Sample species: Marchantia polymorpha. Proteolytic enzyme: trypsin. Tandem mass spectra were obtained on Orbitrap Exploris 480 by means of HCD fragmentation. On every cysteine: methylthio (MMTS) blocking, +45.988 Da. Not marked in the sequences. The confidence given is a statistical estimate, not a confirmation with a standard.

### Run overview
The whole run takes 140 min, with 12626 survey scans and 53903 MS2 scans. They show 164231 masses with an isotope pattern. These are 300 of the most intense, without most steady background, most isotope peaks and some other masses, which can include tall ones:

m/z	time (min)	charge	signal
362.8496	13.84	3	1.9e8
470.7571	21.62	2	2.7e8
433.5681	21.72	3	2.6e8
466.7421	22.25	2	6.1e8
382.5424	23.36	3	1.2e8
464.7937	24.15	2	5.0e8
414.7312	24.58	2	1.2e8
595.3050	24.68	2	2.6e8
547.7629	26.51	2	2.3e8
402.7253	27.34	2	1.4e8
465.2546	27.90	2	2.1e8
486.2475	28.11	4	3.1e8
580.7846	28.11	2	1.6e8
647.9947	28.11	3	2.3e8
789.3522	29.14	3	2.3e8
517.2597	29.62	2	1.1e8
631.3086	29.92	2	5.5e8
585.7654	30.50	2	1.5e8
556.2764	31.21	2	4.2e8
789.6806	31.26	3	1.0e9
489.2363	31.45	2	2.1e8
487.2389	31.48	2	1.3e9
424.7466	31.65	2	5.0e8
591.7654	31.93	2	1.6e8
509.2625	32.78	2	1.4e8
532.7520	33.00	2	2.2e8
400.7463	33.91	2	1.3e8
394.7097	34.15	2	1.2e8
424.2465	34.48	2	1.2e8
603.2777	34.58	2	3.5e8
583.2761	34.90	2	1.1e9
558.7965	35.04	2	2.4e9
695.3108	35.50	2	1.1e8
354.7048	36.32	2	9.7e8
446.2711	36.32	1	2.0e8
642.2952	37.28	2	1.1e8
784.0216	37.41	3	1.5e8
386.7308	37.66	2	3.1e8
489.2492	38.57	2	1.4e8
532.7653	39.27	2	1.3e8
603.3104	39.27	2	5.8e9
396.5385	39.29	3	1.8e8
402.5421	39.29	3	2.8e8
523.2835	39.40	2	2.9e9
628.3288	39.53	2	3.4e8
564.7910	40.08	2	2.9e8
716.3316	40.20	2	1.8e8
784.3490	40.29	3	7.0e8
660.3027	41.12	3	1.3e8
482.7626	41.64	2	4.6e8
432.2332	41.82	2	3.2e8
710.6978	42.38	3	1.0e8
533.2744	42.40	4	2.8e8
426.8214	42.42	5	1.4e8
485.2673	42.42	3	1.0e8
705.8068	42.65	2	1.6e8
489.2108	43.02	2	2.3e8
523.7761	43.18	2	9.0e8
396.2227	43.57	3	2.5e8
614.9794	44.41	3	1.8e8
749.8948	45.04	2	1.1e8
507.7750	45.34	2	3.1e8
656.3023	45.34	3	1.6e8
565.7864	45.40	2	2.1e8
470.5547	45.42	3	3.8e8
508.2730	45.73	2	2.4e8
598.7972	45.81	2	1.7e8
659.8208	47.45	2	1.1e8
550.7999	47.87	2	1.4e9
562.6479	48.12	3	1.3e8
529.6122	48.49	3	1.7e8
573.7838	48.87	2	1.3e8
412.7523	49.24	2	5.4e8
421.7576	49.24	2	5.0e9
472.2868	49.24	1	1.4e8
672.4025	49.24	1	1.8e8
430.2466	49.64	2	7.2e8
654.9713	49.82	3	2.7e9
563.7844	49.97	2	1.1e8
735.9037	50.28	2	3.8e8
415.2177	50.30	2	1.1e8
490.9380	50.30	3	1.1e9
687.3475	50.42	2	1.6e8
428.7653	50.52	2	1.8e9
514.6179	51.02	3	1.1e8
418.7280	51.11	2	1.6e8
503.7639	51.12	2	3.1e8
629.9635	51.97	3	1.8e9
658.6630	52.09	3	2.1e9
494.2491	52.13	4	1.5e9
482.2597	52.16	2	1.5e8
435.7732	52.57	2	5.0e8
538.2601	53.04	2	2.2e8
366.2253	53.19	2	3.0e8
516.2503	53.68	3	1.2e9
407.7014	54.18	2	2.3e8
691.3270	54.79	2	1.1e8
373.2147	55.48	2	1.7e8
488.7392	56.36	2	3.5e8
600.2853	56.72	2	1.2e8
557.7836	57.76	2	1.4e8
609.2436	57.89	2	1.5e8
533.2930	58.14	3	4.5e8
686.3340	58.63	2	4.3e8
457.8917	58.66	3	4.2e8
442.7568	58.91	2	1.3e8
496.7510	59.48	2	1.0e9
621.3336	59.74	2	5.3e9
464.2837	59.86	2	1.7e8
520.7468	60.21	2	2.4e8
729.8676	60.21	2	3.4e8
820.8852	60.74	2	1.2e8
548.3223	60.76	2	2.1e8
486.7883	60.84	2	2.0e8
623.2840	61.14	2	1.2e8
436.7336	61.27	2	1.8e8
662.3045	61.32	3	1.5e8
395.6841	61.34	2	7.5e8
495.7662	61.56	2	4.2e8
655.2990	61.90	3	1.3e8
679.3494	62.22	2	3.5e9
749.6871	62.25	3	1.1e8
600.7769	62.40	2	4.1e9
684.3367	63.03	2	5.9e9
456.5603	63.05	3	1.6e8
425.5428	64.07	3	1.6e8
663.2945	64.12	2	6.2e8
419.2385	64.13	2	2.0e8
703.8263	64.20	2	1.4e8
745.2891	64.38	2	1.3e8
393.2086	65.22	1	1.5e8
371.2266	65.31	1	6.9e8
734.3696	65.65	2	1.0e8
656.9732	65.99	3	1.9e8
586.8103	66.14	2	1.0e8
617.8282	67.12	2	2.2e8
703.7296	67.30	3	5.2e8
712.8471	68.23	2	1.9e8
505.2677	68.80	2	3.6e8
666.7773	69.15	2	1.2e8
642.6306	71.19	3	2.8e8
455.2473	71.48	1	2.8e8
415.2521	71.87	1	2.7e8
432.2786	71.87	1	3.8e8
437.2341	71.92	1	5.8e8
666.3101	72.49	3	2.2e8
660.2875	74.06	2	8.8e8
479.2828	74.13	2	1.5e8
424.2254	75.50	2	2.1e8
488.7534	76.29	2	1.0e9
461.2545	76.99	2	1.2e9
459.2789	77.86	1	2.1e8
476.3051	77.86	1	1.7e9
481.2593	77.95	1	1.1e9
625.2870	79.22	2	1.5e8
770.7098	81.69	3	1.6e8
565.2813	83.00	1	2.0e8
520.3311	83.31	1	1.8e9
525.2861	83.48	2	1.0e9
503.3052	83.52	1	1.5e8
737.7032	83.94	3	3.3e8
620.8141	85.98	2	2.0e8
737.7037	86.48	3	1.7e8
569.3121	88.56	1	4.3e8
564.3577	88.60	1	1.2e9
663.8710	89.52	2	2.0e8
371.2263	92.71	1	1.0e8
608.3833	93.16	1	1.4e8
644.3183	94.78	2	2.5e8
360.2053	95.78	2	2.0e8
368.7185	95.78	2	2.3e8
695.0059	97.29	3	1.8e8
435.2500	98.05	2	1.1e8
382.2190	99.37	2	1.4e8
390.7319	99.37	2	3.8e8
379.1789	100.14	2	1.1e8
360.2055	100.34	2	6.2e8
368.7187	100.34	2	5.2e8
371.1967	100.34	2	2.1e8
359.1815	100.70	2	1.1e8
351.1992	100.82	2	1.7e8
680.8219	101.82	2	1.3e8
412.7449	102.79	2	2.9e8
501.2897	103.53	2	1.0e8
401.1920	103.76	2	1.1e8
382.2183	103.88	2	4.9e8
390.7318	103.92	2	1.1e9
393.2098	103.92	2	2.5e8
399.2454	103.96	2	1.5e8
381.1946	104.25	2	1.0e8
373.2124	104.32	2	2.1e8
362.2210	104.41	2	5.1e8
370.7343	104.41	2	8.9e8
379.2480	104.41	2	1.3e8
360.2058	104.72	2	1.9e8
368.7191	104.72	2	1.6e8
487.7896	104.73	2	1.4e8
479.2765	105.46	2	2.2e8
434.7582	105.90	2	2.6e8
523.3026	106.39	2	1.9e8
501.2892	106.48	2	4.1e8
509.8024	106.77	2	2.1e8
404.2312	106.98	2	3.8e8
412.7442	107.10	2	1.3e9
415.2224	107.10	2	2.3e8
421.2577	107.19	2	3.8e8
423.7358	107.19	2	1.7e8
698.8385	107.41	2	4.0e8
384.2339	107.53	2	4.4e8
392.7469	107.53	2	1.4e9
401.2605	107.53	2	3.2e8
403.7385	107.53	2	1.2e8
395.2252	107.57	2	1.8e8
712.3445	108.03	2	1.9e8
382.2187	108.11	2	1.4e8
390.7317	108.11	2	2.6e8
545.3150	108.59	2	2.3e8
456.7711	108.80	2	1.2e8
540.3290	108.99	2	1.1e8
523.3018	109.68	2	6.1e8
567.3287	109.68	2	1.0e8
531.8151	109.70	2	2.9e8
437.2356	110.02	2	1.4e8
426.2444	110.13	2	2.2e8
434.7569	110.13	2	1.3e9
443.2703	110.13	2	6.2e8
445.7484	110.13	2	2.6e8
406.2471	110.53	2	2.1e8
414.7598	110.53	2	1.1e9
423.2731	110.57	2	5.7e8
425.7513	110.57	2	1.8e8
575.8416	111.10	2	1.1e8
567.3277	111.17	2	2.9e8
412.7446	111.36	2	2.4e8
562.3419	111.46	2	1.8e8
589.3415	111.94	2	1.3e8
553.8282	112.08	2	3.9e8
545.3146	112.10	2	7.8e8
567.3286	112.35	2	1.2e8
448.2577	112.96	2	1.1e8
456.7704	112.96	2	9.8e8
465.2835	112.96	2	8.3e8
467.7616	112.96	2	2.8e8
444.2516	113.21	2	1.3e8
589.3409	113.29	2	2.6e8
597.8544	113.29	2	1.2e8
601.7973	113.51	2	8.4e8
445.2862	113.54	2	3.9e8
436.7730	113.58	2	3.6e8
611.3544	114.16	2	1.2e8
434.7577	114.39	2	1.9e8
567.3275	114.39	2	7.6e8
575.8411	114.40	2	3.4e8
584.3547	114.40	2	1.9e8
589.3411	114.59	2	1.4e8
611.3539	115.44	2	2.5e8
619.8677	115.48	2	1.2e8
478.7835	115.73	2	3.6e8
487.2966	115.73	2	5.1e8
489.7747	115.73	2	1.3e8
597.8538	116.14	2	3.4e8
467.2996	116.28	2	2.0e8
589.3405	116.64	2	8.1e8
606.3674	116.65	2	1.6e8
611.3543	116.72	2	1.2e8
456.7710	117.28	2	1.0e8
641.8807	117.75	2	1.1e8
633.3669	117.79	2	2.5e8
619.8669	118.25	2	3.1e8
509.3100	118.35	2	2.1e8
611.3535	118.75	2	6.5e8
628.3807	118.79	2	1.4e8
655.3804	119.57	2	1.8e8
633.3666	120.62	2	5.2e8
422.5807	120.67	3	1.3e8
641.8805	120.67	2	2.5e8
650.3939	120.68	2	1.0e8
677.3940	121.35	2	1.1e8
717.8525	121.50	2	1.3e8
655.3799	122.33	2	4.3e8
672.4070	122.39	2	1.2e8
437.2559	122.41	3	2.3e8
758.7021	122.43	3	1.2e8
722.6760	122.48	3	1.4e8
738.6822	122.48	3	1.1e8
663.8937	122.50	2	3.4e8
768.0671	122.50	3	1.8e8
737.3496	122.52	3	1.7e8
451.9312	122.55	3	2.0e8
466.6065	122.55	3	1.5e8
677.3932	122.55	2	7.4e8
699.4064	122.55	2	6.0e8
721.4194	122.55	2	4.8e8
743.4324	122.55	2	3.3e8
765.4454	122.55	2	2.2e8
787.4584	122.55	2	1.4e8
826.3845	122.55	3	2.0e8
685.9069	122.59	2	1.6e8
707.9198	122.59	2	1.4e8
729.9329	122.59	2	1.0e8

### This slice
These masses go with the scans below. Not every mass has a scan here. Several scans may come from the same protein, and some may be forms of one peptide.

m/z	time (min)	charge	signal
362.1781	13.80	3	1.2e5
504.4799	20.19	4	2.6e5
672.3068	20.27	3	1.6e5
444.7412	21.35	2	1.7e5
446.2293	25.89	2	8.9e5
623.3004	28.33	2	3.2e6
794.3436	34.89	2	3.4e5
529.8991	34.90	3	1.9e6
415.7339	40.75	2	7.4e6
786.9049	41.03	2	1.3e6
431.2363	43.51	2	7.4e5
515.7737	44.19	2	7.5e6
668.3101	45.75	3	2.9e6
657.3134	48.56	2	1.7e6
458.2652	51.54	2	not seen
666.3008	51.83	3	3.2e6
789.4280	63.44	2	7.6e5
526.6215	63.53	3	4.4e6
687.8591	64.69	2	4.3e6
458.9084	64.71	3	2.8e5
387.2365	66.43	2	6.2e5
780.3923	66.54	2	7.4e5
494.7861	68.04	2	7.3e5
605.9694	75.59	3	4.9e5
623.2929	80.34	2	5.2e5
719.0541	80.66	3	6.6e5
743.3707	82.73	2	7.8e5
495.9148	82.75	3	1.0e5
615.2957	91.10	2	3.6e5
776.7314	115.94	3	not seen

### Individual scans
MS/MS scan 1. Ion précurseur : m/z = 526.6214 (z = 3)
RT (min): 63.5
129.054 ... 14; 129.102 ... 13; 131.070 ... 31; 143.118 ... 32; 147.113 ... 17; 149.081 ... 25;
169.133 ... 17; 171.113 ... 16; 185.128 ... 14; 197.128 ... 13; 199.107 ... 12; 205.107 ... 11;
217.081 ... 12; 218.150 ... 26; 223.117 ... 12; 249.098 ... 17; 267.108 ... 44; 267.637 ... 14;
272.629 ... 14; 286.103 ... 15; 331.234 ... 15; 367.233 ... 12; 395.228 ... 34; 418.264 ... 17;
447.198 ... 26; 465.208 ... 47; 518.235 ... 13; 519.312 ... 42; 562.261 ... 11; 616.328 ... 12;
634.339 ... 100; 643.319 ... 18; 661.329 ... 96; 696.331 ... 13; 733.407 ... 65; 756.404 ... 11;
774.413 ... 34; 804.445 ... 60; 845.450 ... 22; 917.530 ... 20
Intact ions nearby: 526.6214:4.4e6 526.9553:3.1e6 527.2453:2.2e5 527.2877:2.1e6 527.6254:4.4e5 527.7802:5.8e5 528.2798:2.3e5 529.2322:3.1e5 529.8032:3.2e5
Assigned peaks: 147.11: y1 +K; 218.15: y2 +A; 331.23: y3 +L; 418.26: y4 +S; 519.31: y5 +T; 634.34: y6 +D; 733.41: y7 +V; 804.45: y8 +A; 917.53: y9 +L; 267.11: b2 +EH; 465.21: b4 +PT; 562.26: b5 +P; 661.33: b6 +V; 774.41: b7 +L; 845.45: b8 +A; 129.10: y1-H2O; 616.33: y6-H2O; 249.10: b2-H2O; 447.20: b4-H2O; 272.63: b5-H2O^2; 643.32: b6-H2O; 756.40: b7-H2O; 143.12: internal AV-CO; 169.13: internal PV-CO; 171.11: internal AV; 185.13: internal LA; 197.13: internal PV; 199.11: internal PT; 217.08: internal DT; 395.23: internal PTPV
Potential peptides: {"EHPTPVLAVDTSLAK": "99%"}

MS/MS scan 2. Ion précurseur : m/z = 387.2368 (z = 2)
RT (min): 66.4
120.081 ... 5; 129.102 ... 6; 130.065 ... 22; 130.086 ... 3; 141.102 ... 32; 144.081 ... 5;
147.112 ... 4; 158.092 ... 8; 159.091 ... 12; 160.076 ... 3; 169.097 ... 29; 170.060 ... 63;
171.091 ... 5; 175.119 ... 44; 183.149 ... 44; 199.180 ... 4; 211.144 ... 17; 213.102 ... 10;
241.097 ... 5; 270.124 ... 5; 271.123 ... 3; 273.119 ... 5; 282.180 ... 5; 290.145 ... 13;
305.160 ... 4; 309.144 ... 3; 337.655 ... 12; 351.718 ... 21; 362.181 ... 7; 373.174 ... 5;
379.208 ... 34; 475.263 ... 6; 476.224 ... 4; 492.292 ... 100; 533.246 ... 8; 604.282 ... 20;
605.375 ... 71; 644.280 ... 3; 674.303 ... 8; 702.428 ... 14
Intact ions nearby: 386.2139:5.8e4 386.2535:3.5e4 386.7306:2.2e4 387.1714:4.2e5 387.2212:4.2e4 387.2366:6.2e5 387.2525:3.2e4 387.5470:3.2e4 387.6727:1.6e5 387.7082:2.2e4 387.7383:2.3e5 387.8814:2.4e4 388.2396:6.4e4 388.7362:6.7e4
Assigned peaks: 175.12: y1 +R; 379.21: y3 +GF; 492.29: y4 +L; 605.38: y5 +I; 702.43: y6 +P; 351.72: y6^2; 169.10: b2 +AP; 282.18: b3 +I; 158.09: y1-NH3; 305.16: y2-NH3; 362.18: y3-NH3; 475.26: y4-NH3; 141.10: a2; 183.15: internal PI-CO; 211.14: internal PI; 120.08: imm F
Potential peptides: {"APILGFR": "99%"}

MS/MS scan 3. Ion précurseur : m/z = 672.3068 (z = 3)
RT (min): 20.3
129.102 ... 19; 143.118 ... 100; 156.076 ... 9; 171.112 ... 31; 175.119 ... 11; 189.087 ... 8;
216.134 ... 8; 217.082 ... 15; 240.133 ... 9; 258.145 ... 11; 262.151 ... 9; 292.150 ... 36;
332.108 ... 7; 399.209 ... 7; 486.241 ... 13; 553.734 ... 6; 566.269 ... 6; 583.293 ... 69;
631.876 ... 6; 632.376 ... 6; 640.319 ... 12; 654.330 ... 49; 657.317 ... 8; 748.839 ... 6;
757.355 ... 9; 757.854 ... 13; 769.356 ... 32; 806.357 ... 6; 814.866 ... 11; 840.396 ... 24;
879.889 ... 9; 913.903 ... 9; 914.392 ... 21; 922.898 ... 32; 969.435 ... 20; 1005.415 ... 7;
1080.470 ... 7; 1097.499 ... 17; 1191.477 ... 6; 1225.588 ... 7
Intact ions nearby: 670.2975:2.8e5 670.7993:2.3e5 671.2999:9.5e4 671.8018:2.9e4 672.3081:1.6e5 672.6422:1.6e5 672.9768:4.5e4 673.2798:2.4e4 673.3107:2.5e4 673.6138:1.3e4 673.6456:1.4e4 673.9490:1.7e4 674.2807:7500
Assigned peaks: 175.12: y1 +R; 262.15: y2 +S; 399.21: y3 +H; 486.24: y4 +S; 583.29: y5 +P; 292.15: y5^2; 654.33: y6 +A; 769.36: y7 +D; 840.40: y8 +A; 969.44: y9 +E; 1097.50: y10 +Q; 1225.59: y11 +K; 757.36: y14^2 +NSS; 814.87: y15^2 +D; 922.90: y17^2 +SE; 171.11: b2 +GL; 258.15: b3 +S; 566.27: y5-NH3; 1080.47: y10-NH3; 748.84: y14-NH3^2; 806.36: y15-NH3^2; 913.90: y17-H2O^2; 914.39: y17-NH3^2; 240.13: b3-H2O; 143.12: a2; 189.09: internal SE-CO; 216.13: internal SK; 217.08: internal SE; 332.11: internal SED; 757.85: y14^2 13C
Potential peptides: {"GLSEDNSSKQEADAPSHSR": "99%"}

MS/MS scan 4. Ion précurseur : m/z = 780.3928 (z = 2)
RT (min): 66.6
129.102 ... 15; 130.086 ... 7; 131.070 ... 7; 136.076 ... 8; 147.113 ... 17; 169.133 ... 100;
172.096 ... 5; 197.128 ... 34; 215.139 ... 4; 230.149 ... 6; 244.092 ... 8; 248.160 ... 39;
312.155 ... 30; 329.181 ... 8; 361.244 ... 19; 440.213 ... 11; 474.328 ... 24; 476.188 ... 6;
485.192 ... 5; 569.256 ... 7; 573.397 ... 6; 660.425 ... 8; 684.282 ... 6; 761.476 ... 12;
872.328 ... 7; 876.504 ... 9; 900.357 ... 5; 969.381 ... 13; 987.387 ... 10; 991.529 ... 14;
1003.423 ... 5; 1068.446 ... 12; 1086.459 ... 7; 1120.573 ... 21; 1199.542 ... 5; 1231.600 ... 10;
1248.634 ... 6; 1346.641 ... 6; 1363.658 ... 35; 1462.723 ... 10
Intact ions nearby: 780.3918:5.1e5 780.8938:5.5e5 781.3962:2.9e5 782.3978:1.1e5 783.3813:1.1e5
Assigned peaks: 147.11: y1 +K; 248.16: y2 +T; 361.24: y3 +L; 474.33: y4 +L; 573.40: y5 +V; 660.43: y6 +S; 761.48: y7 +T; 876.50: y8 +D; 991.53: y9 +D; 1120.57: y10 +E; 1248.63: y11 +Q; 1363.66: y12 +D; 1462.72: y13 +V; 197.13: b2 +PV; 312.16: b3 +D; 440.21: b4 +Q; 569.26: b5 +E; 684.28: b6 +D; 900.36: b8 +DT; 987.39: b9 +S; 1086.46: b10 +V; 1199.54: b11 +L; 129.10: y1-H2O; 130.09: y1-NH3; 230.15: y2-H2O; 1231.60: y11-NH3; 1346.64: y12-NH3; 969.38: b9-H2O; 1068.45: b10-H2O; 169.13: a2; 215.14: internal LT; 244.09: internal DQ
Potential peptides: {"PVDQEDDTSVLLTK": "99%"}

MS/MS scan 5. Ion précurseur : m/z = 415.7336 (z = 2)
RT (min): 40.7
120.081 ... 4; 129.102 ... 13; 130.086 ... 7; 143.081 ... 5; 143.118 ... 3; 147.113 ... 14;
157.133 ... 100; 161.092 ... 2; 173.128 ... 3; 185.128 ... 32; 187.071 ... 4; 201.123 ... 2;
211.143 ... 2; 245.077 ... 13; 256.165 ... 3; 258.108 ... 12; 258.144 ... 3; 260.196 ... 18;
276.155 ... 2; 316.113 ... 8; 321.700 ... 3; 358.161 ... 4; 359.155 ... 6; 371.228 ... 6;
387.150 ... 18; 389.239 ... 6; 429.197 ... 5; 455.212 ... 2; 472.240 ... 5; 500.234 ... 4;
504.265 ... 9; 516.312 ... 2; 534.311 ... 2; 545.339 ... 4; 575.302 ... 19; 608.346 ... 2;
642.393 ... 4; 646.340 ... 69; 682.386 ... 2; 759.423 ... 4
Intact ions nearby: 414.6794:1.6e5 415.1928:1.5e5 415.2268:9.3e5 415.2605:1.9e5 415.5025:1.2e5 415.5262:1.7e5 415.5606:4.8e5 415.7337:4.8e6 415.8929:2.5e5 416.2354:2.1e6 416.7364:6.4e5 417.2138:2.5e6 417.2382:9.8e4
Assigned peaks: 147.11: y1 +K; 260.20: y2 +L; 389.24: y3 +E; 504.27: y4 +D; 575.30: y5 +A; 646.34: y6 +A; 759.42: y7 +L; 185.13: b2 +AL; 256.17: b3 +A; 129.10: y1-H2O; 130.09: y1-NH3; 371.23: y3-H2O; 157.13: a2; 143.08: internal AA; 187.07: internal AD; 245.08: internal DE; 258.11: internal AAD; 316.11: internal ADE; 358.16: internal DEL; 387.15: internal AADE; 429.20: internal ADEL
Potential peptides: {"ALAADELK": "99%"}

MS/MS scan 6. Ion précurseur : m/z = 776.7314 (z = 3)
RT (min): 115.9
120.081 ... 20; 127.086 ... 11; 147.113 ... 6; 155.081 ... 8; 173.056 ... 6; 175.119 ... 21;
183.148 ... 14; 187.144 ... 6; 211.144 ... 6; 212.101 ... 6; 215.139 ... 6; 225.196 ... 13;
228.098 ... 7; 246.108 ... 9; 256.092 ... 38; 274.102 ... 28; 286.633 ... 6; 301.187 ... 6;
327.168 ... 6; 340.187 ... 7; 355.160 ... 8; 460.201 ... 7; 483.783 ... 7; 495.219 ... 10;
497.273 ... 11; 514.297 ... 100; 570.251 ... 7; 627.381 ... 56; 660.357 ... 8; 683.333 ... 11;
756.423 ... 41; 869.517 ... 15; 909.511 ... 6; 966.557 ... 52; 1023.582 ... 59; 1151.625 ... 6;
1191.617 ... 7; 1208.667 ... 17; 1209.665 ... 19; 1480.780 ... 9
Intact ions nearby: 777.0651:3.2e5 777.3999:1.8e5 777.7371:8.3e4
Assigned peaks: 175.12: y1 +R; 514.30: y4 +PLE; 627.38: y5 +I; 756.42: y6 +E; 869.52: y7 +L; 966.56: y8 +P; 483.78: y8^2; 1023.58: y9 +G; 1151.63: y10 +Q; 1208.67: y11 +G; 1480.78: y14 +GSQ; 173.06: b2 +DG; 274.10: b3 +T; 460.20: b5 +VS; 497.27: y4-NH3; 660.36: y12-NH3^2; 256.09: b3-H2O; 355.16: b4-H2O; 570.25: b7-H2O; 683.33: b8-H2O; 246.11: a3; 127.09: internal GP-CO; 155.08: internal GP; 183.15: internal PL-CO; 211.14: internal PL; 340.19: internal PLE; 120.08: imm F; 1209.67: y11 13C
Potential peptides: {"DGTVSAGIFGSQGQGPLEIPLER": "99%"}

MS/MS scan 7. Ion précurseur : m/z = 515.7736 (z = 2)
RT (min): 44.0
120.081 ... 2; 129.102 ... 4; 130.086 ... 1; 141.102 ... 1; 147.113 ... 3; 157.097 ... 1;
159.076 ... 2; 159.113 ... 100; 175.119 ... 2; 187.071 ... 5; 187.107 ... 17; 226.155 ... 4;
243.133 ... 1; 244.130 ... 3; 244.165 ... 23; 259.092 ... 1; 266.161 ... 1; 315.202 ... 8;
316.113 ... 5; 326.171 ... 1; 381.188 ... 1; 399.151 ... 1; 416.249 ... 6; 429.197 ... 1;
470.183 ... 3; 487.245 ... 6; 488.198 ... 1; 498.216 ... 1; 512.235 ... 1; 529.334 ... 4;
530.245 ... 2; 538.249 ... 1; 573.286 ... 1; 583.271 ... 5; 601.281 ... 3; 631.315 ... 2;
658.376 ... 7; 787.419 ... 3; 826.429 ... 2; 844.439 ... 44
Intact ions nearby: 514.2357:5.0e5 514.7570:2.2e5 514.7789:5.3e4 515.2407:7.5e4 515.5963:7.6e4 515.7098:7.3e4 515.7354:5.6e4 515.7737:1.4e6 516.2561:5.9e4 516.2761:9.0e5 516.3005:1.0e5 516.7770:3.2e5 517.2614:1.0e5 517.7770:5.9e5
Assigned peaks: 147.11: y1 +K; 244.17: y2 +P; 315.20: y3 +A; 416.25: y4 +T; 529.33: y5 +L; 658.38: y6 +E; 787.42: y7 +E; 844.44: y8 +G; 187.11: b2 +SV; 244.13: b3 +G; 129.10: y1-H2O; 130.09: y1-NH3; 226.16: y2-H2O; 826.43: y8-H2O; 159.11: a2; 157.10: internal VG; 159.08: internal GE-CO; 187.07: internal GE; 243.13: internal EL; 259.09: internal EE; 316.11: internal GEE; 429.20: internal GEEL
Potential peptides: {"SVGEELTAPK": "99%"}

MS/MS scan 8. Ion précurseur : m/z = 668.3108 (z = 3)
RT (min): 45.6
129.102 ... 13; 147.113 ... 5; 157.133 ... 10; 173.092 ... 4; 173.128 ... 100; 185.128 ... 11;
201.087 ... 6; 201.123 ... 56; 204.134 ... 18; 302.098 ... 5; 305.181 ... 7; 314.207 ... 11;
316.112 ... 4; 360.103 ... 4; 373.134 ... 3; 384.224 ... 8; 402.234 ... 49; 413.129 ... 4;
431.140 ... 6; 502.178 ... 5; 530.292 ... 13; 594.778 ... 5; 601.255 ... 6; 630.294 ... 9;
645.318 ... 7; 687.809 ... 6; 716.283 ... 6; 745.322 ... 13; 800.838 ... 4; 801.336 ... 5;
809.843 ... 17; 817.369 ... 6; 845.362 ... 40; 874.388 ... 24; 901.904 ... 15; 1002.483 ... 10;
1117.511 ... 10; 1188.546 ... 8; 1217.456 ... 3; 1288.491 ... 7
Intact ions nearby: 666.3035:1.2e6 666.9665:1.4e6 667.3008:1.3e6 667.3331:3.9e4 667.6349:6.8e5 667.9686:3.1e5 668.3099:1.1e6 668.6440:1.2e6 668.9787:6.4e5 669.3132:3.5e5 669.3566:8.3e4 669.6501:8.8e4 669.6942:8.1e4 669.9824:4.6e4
Assigned peaks: 147.11: y1 +K; 204.13: y2 +G; 305.18: y3 +T; 402.23: y4 +P; 530.29: y6 +GA; 645.32: y7 +D; 817.37: y9 +GD; 874.39: y10 +G; 1002.48: y11 +K; 1117.51: y12 +D; 1188.55: y13 +A; 594.78: y13^2; 630.29: y14^2 +A; 687.81: y15^2 +D; 745.32: y16^2 +D; 809.84: y17^2 +E; 845.36: y18^2 +A; 901.90: y19^2 +I; 201.12: b2 +SL; 314.21: b3 +I; 129.10: y1-H2O; 384.22: y4-H2O; 800.84: y17-H2O^2; 173.13: a2; 157.13: internal IA-CO; 173.09: internal AE-CO; 185.13: internal IA; 201.09: internal AE; 302.10: internal DDA; 316.11: internal AED; 360.10: internal EDD; 373.13: internal DDAA; 431.14: internal AEDD; 801.34: y17-H2O^2 13C
Potential peptides: {"SLIAEDDAADKGGDDGAPTGK": "99%"}

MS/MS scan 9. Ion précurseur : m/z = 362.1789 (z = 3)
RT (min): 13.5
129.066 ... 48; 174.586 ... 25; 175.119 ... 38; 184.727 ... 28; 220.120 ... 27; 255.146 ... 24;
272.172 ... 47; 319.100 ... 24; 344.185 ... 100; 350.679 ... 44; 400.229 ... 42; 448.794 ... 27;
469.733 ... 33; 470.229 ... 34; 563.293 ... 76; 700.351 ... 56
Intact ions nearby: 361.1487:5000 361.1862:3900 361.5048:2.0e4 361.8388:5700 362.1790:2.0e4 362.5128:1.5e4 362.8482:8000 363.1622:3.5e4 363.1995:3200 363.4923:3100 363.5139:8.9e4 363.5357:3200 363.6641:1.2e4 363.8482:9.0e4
Assigned peaks: 175.12: y1 +R; 272.17: y2 +P; 400.23: y3 +Q; 563.29: y4 +Y; 700.35: y5 +H; 350.68: y5^2; 129.07: b2 +GA; 255.15: y2-NH3; 470.23: y7-NH3^2
Potential peptides: {"GAQQHYQPR": "99%"}

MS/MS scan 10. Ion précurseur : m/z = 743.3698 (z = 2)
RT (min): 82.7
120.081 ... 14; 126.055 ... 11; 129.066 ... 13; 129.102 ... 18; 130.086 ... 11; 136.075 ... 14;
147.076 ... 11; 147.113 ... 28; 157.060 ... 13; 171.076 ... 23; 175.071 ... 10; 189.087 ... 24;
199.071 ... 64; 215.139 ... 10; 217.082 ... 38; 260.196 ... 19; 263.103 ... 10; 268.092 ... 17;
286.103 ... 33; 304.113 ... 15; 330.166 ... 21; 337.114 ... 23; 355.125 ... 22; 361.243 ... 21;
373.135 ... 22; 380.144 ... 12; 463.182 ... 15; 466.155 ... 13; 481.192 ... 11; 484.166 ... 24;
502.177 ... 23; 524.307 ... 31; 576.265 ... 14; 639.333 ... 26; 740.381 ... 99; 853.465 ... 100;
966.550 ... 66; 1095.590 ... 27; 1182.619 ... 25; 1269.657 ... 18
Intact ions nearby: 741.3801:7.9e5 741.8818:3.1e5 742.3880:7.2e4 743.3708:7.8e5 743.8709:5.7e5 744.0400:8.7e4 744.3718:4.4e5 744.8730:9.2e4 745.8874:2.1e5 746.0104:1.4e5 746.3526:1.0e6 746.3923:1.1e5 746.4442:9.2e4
Assigned peaks: 147.11: y1 +K; 260.20: y2 +L; 361.24: y3 +T; 524.31: y4 +Y; 639.33: y5 +D; 740.38: y6 +T; 853.47: y7 +I; 966.55: y8 +L; 1095.59: y9 +E; 1182.62: y10 +S; 1269.66: y11 +S; 217.08: b2 +ES; 304.11: b3 +S; 129.10: y1-H2O; 130.09: y1-NH3; 199.07: b2-H2O; 286.10: b3-H2O; 373.14: b4-H2O; 502.18: b5-H2O; 189.09: a2; 147.08: internal SS-CO; 157.06: internal SS-H2O; 175.07: internal SS; 215.14: internal IT; 330.17: internal SEL; 380.14: internal TDY; 481.19: internal TDYT; 136.08: imm Y
Potential peptides: {"ESSSELITDYTLK": "99%"}

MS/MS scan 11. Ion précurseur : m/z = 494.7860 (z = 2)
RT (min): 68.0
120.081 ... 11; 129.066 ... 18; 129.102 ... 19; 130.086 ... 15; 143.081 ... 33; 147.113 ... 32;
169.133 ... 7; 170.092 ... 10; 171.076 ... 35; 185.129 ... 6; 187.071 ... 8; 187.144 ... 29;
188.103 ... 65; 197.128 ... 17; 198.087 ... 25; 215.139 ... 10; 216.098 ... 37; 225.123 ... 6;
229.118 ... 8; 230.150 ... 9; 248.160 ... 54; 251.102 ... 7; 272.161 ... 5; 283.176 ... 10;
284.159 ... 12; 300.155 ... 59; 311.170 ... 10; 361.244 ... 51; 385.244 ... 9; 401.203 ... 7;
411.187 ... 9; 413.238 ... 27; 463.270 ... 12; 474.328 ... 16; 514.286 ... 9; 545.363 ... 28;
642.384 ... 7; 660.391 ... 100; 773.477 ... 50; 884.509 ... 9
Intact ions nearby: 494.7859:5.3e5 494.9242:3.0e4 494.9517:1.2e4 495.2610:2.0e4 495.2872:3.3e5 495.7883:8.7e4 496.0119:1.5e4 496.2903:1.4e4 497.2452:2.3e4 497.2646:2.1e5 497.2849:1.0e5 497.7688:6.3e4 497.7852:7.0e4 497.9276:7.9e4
Assigned peaks: 147.11: y1 +K; 248.16: y2 +T; 361.24: y3 +L; 474.33: y4 +I; 545.36: y5 +A; 660.39: y6 +D; 773.48: y7 +I; 216.10: b2 +NT; 129.10: y1-H2O; 130.09: y1-NH3; 230.15: y2-H2O; 642.38: y6-H2O; 198.09: b2-H2O; 311.17: b3-H2O; 188.10: a2; 185.13: internal AI; 187.07: internal DA; 187.14: internal TI-CO; 197.13: internal TI-H2O; 215.14: internal TI; 229.12: internal ID; 300.16: internal IDA; 401.20: internal TIDA; 413.24: internal IDAI
Potential peptides: {"NTIDAILTK": "99%"}

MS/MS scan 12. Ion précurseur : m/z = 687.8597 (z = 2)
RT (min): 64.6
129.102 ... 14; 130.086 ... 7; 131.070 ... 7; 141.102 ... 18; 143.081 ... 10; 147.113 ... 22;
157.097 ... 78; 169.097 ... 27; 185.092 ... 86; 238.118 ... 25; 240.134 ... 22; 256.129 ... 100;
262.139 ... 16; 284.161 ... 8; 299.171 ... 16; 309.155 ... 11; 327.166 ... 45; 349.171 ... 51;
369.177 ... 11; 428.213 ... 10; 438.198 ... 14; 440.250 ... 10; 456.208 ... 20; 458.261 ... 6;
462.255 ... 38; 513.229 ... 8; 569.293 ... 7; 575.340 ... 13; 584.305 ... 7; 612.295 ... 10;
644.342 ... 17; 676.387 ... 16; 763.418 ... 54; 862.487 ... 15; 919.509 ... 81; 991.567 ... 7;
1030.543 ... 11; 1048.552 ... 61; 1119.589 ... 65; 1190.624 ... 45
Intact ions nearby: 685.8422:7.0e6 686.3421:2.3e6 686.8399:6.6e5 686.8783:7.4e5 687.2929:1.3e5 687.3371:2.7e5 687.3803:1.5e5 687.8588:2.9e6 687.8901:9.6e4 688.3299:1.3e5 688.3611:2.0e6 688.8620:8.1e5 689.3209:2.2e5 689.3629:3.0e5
Assigned peaks: 147.11: y1 +K; 262.14: y2 +D; 349.17: y3 +S; 462.26: y4 +I; 575.34: y5 +I; 676.39: y6 +T; 763.42: y7 +S; 862.49: y8 +V; 919.51: y9 +G; 1048.55: y10 +E; 1119.59: y11 +A; 1190.62: y12 +A; 644.34: y13^2 +P; 185.09: b2 +SP; 256.13: b3 +A; 327.17: b4 +A; 456.21: b5 +E; 513.23: b6 +G; 612.30: b7 +V; 129.10: y1-H2O; 130.09: y1-NH3; 1030.54: y10-H2O; 238.12: b3-H2O; 309.16: b4-H2O; 438.20: b5-H2O; 157.10: a2; 299.17: a4; 428.21: a5; 584.31: a7; 141.10: internal PA-CO; 143.08: internal AA; 169.10: internal PA; 240.13: internal PAA; 369.18: internal PAAE
Potential peptides: {"SPAAEGVSTIISDK": "99%"}

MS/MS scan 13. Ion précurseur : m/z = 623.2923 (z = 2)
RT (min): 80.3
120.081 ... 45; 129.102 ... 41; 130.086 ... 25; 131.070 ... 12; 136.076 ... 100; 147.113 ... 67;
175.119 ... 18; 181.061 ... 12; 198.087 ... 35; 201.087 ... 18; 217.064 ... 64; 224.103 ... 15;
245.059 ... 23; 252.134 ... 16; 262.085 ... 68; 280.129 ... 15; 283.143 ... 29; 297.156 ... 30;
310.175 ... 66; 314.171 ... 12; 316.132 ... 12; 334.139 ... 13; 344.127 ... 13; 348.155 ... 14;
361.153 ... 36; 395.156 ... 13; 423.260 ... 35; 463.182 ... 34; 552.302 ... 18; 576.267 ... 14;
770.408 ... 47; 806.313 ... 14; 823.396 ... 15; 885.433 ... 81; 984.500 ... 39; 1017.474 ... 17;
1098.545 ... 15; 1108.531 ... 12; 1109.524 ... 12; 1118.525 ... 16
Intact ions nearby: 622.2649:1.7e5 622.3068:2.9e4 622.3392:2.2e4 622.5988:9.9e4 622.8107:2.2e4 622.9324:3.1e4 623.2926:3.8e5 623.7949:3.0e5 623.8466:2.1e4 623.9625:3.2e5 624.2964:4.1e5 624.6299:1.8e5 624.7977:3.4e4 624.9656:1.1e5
Assigned peaks: 147.11: y1 +K; 310.18: y2 +Y; 423.26: y3 +L; 552.30: y4 +E; 770.41: y6 +FA; 885.43: y7 +D; 984.50: y8 +V; 1098.55: y9 +N; 262.09: b2 +M[Oxidation]N; 361.15: b3 +V; 129.10: y1-H2O; 130.09: y1-NH3; 198.09: b2-CH4SO; 245.06: b2-NH3; 297.16: b3-CH4SO; 344.13: b3-NH3; 201.09: internal AE; 314.17: internal AEL; 334.14: internal DFA; 348.16: internal FAE; 463.18: internal DFAE; 120.08: imm F; 136.08: imm Y
Potential peptides: {"M[Oxidation]NVDFAELYK": "99%"}

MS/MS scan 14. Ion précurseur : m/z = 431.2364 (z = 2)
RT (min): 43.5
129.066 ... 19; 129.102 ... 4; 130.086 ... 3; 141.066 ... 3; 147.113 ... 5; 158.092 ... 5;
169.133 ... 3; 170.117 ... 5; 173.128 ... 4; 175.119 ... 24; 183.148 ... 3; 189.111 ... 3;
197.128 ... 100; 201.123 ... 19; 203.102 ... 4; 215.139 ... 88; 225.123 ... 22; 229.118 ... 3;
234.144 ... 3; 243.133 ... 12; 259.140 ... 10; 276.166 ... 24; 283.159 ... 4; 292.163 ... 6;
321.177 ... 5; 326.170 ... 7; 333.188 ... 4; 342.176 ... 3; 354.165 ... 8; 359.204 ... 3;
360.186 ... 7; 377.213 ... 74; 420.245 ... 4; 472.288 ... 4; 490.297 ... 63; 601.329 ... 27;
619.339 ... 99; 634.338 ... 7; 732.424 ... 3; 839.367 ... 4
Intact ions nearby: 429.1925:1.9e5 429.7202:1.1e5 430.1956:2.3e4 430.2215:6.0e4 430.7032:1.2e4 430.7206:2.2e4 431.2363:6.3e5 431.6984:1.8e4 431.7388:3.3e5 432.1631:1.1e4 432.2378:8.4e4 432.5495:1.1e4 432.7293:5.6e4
Assigned peaks: 175.12: y1 +R; 276.17: y2 +T; 377.21: y3 +T; 490.30: y4 +L; 619.34: y5 +E; 732.42: y6 +I; 243.13: b2 +EI; 158.09: y1-NH3; 259.14: y2-NH3; 359.20: y3-H2O; 360.19: y3-NH3; 472.29: y4-H2O; 601.33: y5-H2O; 225.12: b2-H2O; 354.17: b3-H2O; 215.14: a2; 203.10: internal TT
Potential peptides: {"EIELTTR": "99%"}

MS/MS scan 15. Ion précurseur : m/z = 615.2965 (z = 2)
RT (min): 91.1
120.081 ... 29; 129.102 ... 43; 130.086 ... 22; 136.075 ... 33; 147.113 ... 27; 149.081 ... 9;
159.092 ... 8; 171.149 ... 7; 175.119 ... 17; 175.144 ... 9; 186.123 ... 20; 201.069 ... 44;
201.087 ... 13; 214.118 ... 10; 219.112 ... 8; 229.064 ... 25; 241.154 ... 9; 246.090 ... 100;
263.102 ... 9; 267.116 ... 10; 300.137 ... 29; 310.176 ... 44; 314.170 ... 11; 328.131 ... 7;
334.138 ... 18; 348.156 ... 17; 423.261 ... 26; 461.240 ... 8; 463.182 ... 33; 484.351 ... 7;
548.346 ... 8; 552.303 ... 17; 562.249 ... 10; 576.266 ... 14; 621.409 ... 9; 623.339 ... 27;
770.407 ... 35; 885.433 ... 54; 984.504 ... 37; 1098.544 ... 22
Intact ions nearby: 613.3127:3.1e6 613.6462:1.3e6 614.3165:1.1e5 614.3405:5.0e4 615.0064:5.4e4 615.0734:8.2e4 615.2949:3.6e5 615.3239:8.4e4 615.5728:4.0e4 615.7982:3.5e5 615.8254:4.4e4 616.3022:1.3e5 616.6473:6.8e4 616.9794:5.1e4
Relative to scan 13, this peptide measures about 15.99 Da lighter. The peaks in common include scan 13's y1, y2, y3, y4, y6, y7, y8 and y9. Shifted by that mass: that scan's b2 to 246.09.
Assigned peaks: 147.11: y1 +K; 310.18: y2 +Y; 423.26: y3 +L; 552.30: y4 +E; 623.34: y5 +A; 770.41: y6 +F; 885.43: y7 +D; 984.50: y8 +V; 1098.54: y9 +N; 246.09: b2 +MN; 129.10: y1-H2O; 130.09: y1-NH3; 229.06: b2-NH3; 328.13: b3-NH3; 186.12: internal NV-CO; 201.09: internal AE; 214.12: internal NV; 219.11: internal FA; 263.10: internal DF; 314.17: internal AEL; 334.14: internal DFA; 348.16: internal FAE; 461.24: internal FAEL; 463.18: internal DFAE; 120.08: imm F; 136.08: imm Y
Potential peptides: {"MNVDFAELYK": "99%"}

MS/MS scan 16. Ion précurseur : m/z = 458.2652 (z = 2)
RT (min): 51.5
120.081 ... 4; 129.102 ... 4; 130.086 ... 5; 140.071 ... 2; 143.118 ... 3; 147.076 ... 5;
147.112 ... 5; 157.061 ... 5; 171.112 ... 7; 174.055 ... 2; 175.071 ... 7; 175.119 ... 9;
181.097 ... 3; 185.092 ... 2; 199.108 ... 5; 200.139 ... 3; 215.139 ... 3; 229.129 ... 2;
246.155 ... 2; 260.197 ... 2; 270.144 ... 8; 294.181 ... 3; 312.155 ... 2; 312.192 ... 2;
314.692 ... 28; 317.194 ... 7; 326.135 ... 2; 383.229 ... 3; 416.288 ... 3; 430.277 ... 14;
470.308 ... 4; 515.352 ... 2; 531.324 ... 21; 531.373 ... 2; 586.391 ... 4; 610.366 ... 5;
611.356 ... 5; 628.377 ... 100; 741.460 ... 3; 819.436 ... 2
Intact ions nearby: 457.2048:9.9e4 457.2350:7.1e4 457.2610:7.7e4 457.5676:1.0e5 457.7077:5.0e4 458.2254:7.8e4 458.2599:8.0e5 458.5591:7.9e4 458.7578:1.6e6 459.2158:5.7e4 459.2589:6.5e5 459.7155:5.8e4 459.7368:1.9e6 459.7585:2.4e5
Assigned peaks: 175.12: y1 +R; 246.16: y2 +A; 317.19: y3 +A; 430.28: y4 +L; 531.32: y5 +T; 628.38: y6 +P; 314.69: y6^2; 741.46: y7 +I; 175.07: b2 +SS; 229.13: y2-NH3; 610.37: y6-H2O; 611.36: y6-NH3; 157.06: b2-H2O; 270.14: b3-H2O; 147.08: a2; 171.11: internal PT-CO; 181.10: internal PT-H2O; 199.11: internal PT; 215.14: internal TL; 294.18: internal IPT-H2O; 312.19: internal IPT; 383.23: internal PTLA
Potential peptides: {"SSIPTLAAR": "99%"}

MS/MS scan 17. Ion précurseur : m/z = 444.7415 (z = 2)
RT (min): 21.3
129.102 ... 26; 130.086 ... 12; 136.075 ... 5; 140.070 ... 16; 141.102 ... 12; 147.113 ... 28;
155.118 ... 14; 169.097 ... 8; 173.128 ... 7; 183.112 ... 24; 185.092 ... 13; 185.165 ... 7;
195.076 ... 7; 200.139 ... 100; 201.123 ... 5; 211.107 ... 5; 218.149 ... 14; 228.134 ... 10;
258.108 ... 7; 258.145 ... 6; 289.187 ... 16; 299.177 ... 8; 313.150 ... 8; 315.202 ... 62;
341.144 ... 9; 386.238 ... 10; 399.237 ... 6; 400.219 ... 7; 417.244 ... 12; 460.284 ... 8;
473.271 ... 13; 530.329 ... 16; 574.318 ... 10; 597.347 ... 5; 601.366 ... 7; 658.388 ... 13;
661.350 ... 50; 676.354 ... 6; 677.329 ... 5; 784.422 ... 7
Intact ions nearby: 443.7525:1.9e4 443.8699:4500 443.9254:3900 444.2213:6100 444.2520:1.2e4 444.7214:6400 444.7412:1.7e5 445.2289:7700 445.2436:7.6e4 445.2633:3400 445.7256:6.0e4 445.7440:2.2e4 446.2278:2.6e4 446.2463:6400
Assigned peaks: 147.11: y1 +K; 218.15: y2 +A; 315.20: y3 +P; 386.24: y4 +A; 473.27: y5 +S; 574.32: y6 +T; 661.35: y7 +S; 228.13: b2 +NL; 129.10: y1-H2O; 130.09: y1-NH3; 201.12: y2-NH3; 211.11: b2-NH3; 200.14: a2; 141.10: internal AP-CO; 169.10: internal AP
Potential peptides: {"NLSTSAPAK": "99%"}
Likely interfering peptide: ETGALQAAK [z=2] - 289.19: y3; 417.24: y4; 530.33: y5; 601.37: y6; 658.39: y7

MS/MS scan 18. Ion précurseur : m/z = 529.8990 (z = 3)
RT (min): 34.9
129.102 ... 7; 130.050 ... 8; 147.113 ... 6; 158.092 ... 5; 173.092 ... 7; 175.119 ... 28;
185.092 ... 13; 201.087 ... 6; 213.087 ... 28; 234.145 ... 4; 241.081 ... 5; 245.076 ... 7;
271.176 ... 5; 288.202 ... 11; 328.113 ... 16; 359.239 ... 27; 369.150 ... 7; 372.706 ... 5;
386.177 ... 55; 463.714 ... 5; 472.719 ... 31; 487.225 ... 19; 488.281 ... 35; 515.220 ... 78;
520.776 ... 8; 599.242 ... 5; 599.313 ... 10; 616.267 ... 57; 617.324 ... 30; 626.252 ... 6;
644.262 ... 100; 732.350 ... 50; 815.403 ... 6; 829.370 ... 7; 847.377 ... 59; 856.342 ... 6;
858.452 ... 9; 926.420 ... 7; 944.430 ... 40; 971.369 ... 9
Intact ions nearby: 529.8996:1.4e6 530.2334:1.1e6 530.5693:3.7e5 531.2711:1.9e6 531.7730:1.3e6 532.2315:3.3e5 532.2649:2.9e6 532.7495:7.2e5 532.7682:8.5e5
Assigned peaks: 175.12: y1 +R; 288.20: y2 +L; 359.24: y3 +A; 488.28: y4 +E; 617.32: y5 +E; 732.35: y6 +D; 847.38: y7 +D; 944.43: y8 +P; 472.72: y8^2; 386.18: b4; 515.22: b5 +E; 644.26: b6 +E; 856.34: b8 +PD; 971.37: b9 +D; 158.09: y1-NH3; 271.18: y2-NH3; 599.31: y5-H2O; 829.37: y7-H2O; 926.42: y8-H2O; 463.71: y8-H2O^2; 369.15: b4-NH3; 626.25: b6-H2O; 487.23: a5; 616.27: a6; 173.09: internal EA-CO; 185.09: internal PD-CO; 201.09: internal EA; 213.09: internal PD; 245.08: internal DE; 328.11: internal PDD
Potential peptides: {"RGGDEEPDDEEALR": "99%"}

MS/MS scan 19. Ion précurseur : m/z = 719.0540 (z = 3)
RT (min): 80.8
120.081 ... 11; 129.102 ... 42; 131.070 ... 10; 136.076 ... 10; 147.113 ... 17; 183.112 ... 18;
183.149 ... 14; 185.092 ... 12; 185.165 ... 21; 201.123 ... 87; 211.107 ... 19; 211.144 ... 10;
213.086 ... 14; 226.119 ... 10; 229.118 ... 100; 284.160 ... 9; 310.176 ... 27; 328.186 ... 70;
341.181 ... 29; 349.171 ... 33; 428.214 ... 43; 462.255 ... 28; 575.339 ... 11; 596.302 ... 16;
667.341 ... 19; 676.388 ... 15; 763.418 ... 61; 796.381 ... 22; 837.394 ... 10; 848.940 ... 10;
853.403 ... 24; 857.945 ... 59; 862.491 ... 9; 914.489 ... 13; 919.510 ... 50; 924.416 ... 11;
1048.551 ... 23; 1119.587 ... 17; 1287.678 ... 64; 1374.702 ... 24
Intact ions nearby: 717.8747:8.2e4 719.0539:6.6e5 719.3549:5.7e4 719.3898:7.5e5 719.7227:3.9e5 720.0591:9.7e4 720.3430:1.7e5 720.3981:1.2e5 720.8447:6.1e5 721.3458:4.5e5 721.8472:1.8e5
Relative to scan 12, the neutral mass is about 780.44 Da heavier. Shared peaks include that scan's y4, y5, y6, y7, y8, y9, y10 and y11.
Assigned peaks: 147.11: y1 +K; 349.17: y3 +SD; 462.26: y4 +I; 575.34: y5 +I; 676.39: y6 +T; 763.42: y7 +S; 862.49: y8 +V; 919.51: y9 +G; 1048.55: y10 +E; 1119.59: y11 +A; 1287.68: y13 +PA; 1374.70: y14 +S; 857.95: y17^2 +PDK; 914.49: y18^2 +I; 229.12: b2 +EV; 328.19: b3 +V; 129.10: y1-H2O; 848.94: y17-H2O^2; 211.11: b2-H2O; 310.18: b3-H2O; 201.12: a2; 183.15: internal IP-CO; 185.09: internal SP; 211.14: internal IP; 213.09: internal PD; 341.18: internal PDK; 428.21: internal PDKS; 596.30: internal PDKSPA
Potential peptides: {"EVVIPDKSPAAEGVSTIISDK": "99%"}

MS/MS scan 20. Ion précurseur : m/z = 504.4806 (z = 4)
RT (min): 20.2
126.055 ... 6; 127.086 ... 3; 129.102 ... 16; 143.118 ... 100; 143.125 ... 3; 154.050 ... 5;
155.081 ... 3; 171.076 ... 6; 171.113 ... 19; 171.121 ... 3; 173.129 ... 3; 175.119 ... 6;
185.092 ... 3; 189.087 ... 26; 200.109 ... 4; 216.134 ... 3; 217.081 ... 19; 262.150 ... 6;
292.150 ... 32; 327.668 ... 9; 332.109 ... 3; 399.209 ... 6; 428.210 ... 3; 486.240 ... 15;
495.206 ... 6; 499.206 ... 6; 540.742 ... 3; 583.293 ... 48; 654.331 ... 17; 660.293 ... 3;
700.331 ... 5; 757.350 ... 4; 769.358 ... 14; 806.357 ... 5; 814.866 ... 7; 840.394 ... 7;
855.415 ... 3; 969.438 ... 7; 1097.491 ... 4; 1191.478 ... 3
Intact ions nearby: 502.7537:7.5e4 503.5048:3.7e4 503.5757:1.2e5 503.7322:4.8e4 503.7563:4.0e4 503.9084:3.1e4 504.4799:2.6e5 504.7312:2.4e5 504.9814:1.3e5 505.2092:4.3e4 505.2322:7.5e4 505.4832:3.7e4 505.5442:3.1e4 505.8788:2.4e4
The same neutral mass as scan 3, at another charge and at about the same time. Recurring here: that scan's y5^2, y6, y7, y8, y9, y10, y14^2 and y15^2.
Assigned peaks: 175.12: y1 +R; 262.15: y2 +S; 399.21: y3 +H; 200.11: y3^2; 486.24: y4 +S; 583.29: y5 +P; 292.15: y5^2; 654.33: y6 +A; 327.67: y6^2; 769.36: y7 +D; 840.39: y8 +A; 969.44: y9 +E; 1097.49: y10 +Q; 700.33: y13^2 +SSK; 757.35: y14^2 +N; 814.87: y15^2 +D; 171.11: b2 +GL; 540.74: y10-NH3^2; 806.36: y15-NH3^2; 143.12: a2; 185.09: internal PS; 189.09: internal SE-CO; 216.13: internal SK; 217.08: internal SE; 332.11: internal SED
Potential peptides: {"GLSEDNSSKQEADAPSHSR": "99%"}

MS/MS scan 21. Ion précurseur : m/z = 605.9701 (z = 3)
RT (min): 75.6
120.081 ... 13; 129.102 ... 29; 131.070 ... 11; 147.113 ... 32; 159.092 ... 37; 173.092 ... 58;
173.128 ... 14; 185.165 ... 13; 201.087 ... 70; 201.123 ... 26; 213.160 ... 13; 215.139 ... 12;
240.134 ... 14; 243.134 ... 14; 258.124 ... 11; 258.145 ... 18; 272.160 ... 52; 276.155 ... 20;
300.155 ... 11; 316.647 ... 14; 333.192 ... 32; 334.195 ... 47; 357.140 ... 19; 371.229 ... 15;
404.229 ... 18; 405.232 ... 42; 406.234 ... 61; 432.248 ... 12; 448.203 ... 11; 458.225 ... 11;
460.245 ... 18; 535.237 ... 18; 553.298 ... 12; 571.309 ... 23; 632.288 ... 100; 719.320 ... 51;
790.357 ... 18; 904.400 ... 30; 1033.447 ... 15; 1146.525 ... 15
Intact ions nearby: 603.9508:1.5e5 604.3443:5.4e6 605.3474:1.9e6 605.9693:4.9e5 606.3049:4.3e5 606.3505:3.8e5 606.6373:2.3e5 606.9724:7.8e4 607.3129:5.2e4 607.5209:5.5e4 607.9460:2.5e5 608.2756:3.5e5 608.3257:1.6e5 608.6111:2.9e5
Assigned peaks: 147.11: y1 +K; 276.16: y2 +E; 448.20: y4 +GD; 535.24: y5 +S; 632.29: y6 +P; 316.65: y6^2; 719.32: y7 +S; 790.36: y8 +A; 904.40: y9 +N; 1033.45: y10 +E; 1146.53: y11 +L; 201.09: b2 +AE; 300.16: b3 +V; 458.23: b5 +SA; 571.31: b6 +L; 129.10: y1-H2O; 258.15: y2-H2O; 553.30: b6-H2O; 173.09: a2; 272.16: a3; 185.17: internal LV-CO; 213.16: internal LV; 215.14: internal LE-CO; 243.13: internal LE; 357.14: internal PSGD; 371.23: internal VSAL
Potential peptides: {"AEVSALVLENASPSGDEK": "99%"}

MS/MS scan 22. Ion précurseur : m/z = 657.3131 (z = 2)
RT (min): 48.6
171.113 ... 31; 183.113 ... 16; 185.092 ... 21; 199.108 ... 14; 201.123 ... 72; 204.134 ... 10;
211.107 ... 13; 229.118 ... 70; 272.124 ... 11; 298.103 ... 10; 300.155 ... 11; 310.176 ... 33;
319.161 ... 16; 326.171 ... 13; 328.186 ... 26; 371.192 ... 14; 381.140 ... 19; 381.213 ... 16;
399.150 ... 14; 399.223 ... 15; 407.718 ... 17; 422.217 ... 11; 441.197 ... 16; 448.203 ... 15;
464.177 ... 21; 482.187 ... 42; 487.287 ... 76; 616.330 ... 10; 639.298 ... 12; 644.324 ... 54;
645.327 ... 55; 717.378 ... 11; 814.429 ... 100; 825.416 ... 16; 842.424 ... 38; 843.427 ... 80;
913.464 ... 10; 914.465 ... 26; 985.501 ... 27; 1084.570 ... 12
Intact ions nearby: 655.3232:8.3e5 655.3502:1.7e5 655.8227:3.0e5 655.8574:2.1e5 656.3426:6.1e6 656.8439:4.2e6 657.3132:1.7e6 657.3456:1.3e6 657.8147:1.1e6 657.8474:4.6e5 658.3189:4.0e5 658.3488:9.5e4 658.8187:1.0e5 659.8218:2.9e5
Assigned peaks: 487.29: y5; 616.33: y6 +E; 717.38: y7 +T; 814.43: y8 +P; 407.72: y8^2; 298.10: b3 +[Gln->pyro-Glu]-QAD; 399.15: b4 +T; 300.16: y6-NH3^2; 381.14: b4-H2O; 482.19: b5-H2O
Potential peptides: {"[Gln->pyro-Glu]-QADTTPTEPGSVK": "99%"}

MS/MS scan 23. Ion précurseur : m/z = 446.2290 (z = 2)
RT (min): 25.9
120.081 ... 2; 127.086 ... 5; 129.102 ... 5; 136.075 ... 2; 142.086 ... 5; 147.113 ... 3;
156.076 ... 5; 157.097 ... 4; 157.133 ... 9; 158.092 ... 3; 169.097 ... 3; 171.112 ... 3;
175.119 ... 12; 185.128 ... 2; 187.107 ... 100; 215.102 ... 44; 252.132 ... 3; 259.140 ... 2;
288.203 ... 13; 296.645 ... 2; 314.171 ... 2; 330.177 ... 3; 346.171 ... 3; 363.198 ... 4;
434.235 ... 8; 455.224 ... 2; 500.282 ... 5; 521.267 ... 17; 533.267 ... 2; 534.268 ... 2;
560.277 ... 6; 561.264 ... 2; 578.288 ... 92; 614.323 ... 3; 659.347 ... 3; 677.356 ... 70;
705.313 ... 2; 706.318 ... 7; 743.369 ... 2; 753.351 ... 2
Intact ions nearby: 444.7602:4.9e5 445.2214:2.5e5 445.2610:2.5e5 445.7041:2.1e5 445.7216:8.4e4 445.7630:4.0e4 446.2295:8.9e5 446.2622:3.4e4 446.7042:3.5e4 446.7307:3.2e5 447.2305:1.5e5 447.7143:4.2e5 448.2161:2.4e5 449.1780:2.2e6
Assigned peaks: 175.12: y1 +R; 363.20: y3 +ST; 434.24: y4 +A; 521.27: y5 +S; 578.29: y6 +G; 677.36: y7 +V; 215.10: b2 +DV; 314.17: b3 +V; 158.09: y1-NH3; 259.14: y2-NH3; 346.17: y3-NH3; 252.13: y5-H2O^2; 560.28: y6-H2O; 561.26: y6-NH3; 659.35: y7-H2O; 330.18: y7-H2O^2; 187.11: a2; 129.10: internal VG-CO; 157.10: internal VG
Potential peptides: {"DVVGSASTR": "99%"}

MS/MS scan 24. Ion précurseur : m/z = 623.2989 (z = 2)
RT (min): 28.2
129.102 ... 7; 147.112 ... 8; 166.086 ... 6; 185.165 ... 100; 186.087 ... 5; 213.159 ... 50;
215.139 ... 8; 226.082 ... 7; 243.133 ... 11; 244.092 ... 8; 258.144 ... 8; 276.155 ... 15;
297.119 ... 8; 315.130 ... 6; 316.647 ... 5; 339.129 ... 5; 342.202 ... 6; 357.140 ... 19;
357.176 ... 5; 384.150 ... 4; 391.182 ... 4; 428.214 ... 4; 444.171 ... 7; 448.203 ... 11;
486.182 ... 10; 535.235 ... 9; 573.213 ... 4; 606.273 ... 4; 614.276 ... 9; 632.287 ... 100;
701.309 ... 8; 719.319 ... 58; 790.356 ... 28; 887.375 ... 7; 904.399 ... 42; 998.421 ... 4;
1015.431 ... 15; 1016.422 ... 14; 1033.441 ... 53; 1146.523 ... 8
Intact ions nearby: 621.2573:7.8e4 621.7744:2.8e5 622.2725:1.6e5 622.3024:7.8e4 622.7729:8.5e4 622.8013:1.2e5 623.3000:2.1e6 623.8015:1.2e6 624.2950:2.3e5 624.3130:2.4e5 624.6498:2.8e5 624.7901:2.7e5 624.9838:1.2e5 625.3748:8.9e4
Against scan 21, the neutral mass is about 570.31 Da lighter. The peaks in common include that scan's y5, y6, y6^2, y7, y8, y9, y10 and y11.
Assigned peaks: 147.11: y1 +K; 276.16: y2 +E; 391.18: y3 +D; 448.20: y4 +G; 535.24: y5 +S; 632.29: y6 +P; 316.65: y6^2; 719.32: y7 +S; 790.36: y8 +A; 904.40: y9 +N; 1033.44: y10 +E; 1146.52: y11 +L; 213.16: b2 +VL; 342.20: b3 +E; 129.10: y1-H2O; 258.14: y2-H2O; 614.28: y6-H2O; 701.31: y7-H2O; 887.38: y9-NH3; 1015.43: y10-H2O; 1016.42: y10-NH3; 185.17: a2; 186.09: internal NA; 215.14: internal LE-CO; 226.08: internal EN-H2O; 243.13: internal LE; 244.09: internal EN; 297.12: internal ENA-H2O; 315.13: internal ENA; 357.14: internal PSGD; 357.18: internal LEN; 428.21: internal LENA; 486.18: internal PSGDE
Potential peptides: {"VLENASPSGDEK": "99%"}

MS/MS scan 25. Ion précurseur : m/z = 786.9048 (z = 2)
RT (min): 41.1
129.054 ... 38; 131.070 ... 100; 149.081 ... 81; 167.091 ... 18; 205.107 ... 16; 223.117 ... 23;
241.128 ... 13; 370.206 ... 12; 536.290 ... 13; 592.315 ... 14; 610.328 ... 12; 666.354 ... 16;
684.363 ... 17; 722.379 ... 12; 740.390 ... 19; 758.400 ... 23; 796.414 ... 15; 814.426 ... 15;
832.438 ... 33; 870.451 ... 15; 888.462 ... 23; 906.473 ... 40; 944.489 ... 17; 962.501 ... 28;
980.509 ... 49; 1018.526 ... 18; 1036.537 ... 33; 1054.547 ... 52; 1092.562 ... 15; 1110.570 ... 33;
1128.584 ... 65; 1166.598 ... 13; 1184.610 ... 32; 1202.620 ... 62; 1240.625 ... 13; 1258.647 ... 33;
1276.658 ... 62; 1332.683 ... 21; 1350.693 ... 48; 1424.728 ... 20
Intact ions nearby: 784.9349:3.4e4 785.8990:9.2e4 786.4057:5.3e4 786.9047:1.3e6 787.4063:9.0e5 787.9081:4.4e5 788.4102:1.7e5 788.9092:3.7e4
Assigned peaks: no assignments
Potential peptides: unassigned

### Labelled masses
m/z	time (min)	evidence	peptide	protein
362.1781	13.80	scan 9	GAQQHYQPR	RNA helicase (A0AAF6BZL1)
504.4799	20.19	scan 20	GLSEDNSSKQEADAPSHSR	C2H2-type domain-containing protein (A0A176WEI8)
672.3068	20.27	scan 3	GLSEDNSSKQEADAPSHSR	C2H2-type domain-containing protein (A0A176WEI8)
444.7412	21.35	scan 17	NLSTSAPAK	CRM domain-containing protein (A0A176WH21)
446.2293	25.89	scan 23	DVVGSASTR	DAGKc domain-containing protein (A0AAF6BIA7)
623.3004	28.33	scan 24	VLENASPSGDEK	C2H2-type domain-containing protein (A0A176WEI8)
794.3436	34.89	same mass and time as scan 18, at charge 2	RGGDEEPDDEEALR	ABC transporter domain-containing protein (A0A176WKS9)
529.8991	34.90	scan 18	RGGDEEPDDEEALR	ABC transporter domain-containing protein (A0A176WKS9)
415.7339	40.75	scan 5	ALAADELK	C2H2-type domain-containing protein (A0A176WEI8)
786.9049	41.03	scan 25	unknown	-
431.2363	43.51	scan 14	EIELTTR	DAGKc domain-containing protein (A0AAF6BIA7)
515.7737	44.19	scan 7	SVGEELTAPK	C2H2-type domain-containing protein (A0A176WEI8)
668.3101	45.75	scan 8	SLIAEDDAADKGGDDGAPTGK	C2H2-type domain-containing protein (A0A176WEI8)
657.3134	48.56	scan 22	[Gln->pyro-Glu]-QADTTPTEPGSVK	C2H2-type domain-containing protein (A0A176WEI8)
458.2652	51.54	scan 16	SSIPTLAAR	glycine--tRNA ligase (A0A2R6W1I8)
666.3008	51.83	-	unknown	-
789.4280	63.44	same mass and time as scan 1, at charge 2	EHPTPVLAVDTSLAK	C2H2-type domain-containing protein (A0A176WEI8)
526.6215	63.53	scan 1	EHPTPVLAVDTSLAK	C2H2-type domain-containing protein (A0A176WEI8)
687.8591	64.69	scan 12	SPAAEGVSTIISDK	C2H2-type domain-containing protein (A0A176WEI8)
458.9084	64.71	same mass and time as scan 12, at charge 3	SPAAEGVSTIISDK	C2H2-type domain-containing protein (A0A176WEI8)
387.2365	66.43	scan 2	APILGFR	CRM domain-containing protein (A0A176WH21)
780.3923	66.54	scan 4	PVDQEDDTSVLLTK	C2H2-type domain-containing protein (A0A176WEI8)
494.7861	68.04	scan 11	NTIDAILTK	ABC transporter domain-containing protein (A0A176WKS9)
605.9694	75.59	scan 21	AEVSALVLENASPSGDEK	C2H2-type domain-containing protein (A0A176WEI8)
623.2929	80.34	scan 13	M[Oxidation]NVDFAELYK	ABC transporter domain-containing protein (A0A176WKS9)
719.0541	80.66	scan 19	EVVIPDKSPAAEGVSTIISDK	C2H2-type domain-containing protein (A0A176WEI8)
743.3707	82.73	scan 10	ESSSELITDYTLK	ABC transporter domain-containing protein (A0A176WKS9)
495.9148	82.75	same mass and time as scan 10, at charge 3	ESSSELITDYTLK	ABC transporter domain-containing protein (A0A176WKS9)
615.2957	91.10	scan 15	MNVDFAELYK	ABC transporter domain-containing protein (A0A176WKS9)
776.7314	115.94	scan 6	DGTVSAGIFGSQGQGPLEIPLER	C2H2-type domain-containing protein (A0A176WEI8)

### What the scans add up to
- Scans 1, 3, 4, 5, 6, 7, 8, 12, 19, 20, 21, 22 and 24: 12 peptides of C2H2-type domain-containing protein (AXG93_2294s1380, A0A176WEI8). These scans cover residues 680-687, 704-745, 793-826, 850-864, 921-938, 946-955, 981-994 and 1081-1101 of its 1153 residues.
- Scans 2 and 17: 2 peptides of CRM domain-containing protein (AXG93_3017s1500, A0A176WH21). These scans cover residues 137-145 and 237-243 of its 650 residues.
- Scans 10, 11, 13, 15 and 18: 4 peptides of ABC transporter domain-containing protein (AXG93_673s1320, A0A176WKS9). These scans cover residues 52-65, 173-181, 319-331 and 1195-1204 of its 1498 residues.
- Scans 14 and 23: 2 peptides of DAGKc domain-containing protein (Mp_5g14360, A0AAF6BIA7). These scans cover residues 447-453 and 484-492 of its 813 residues.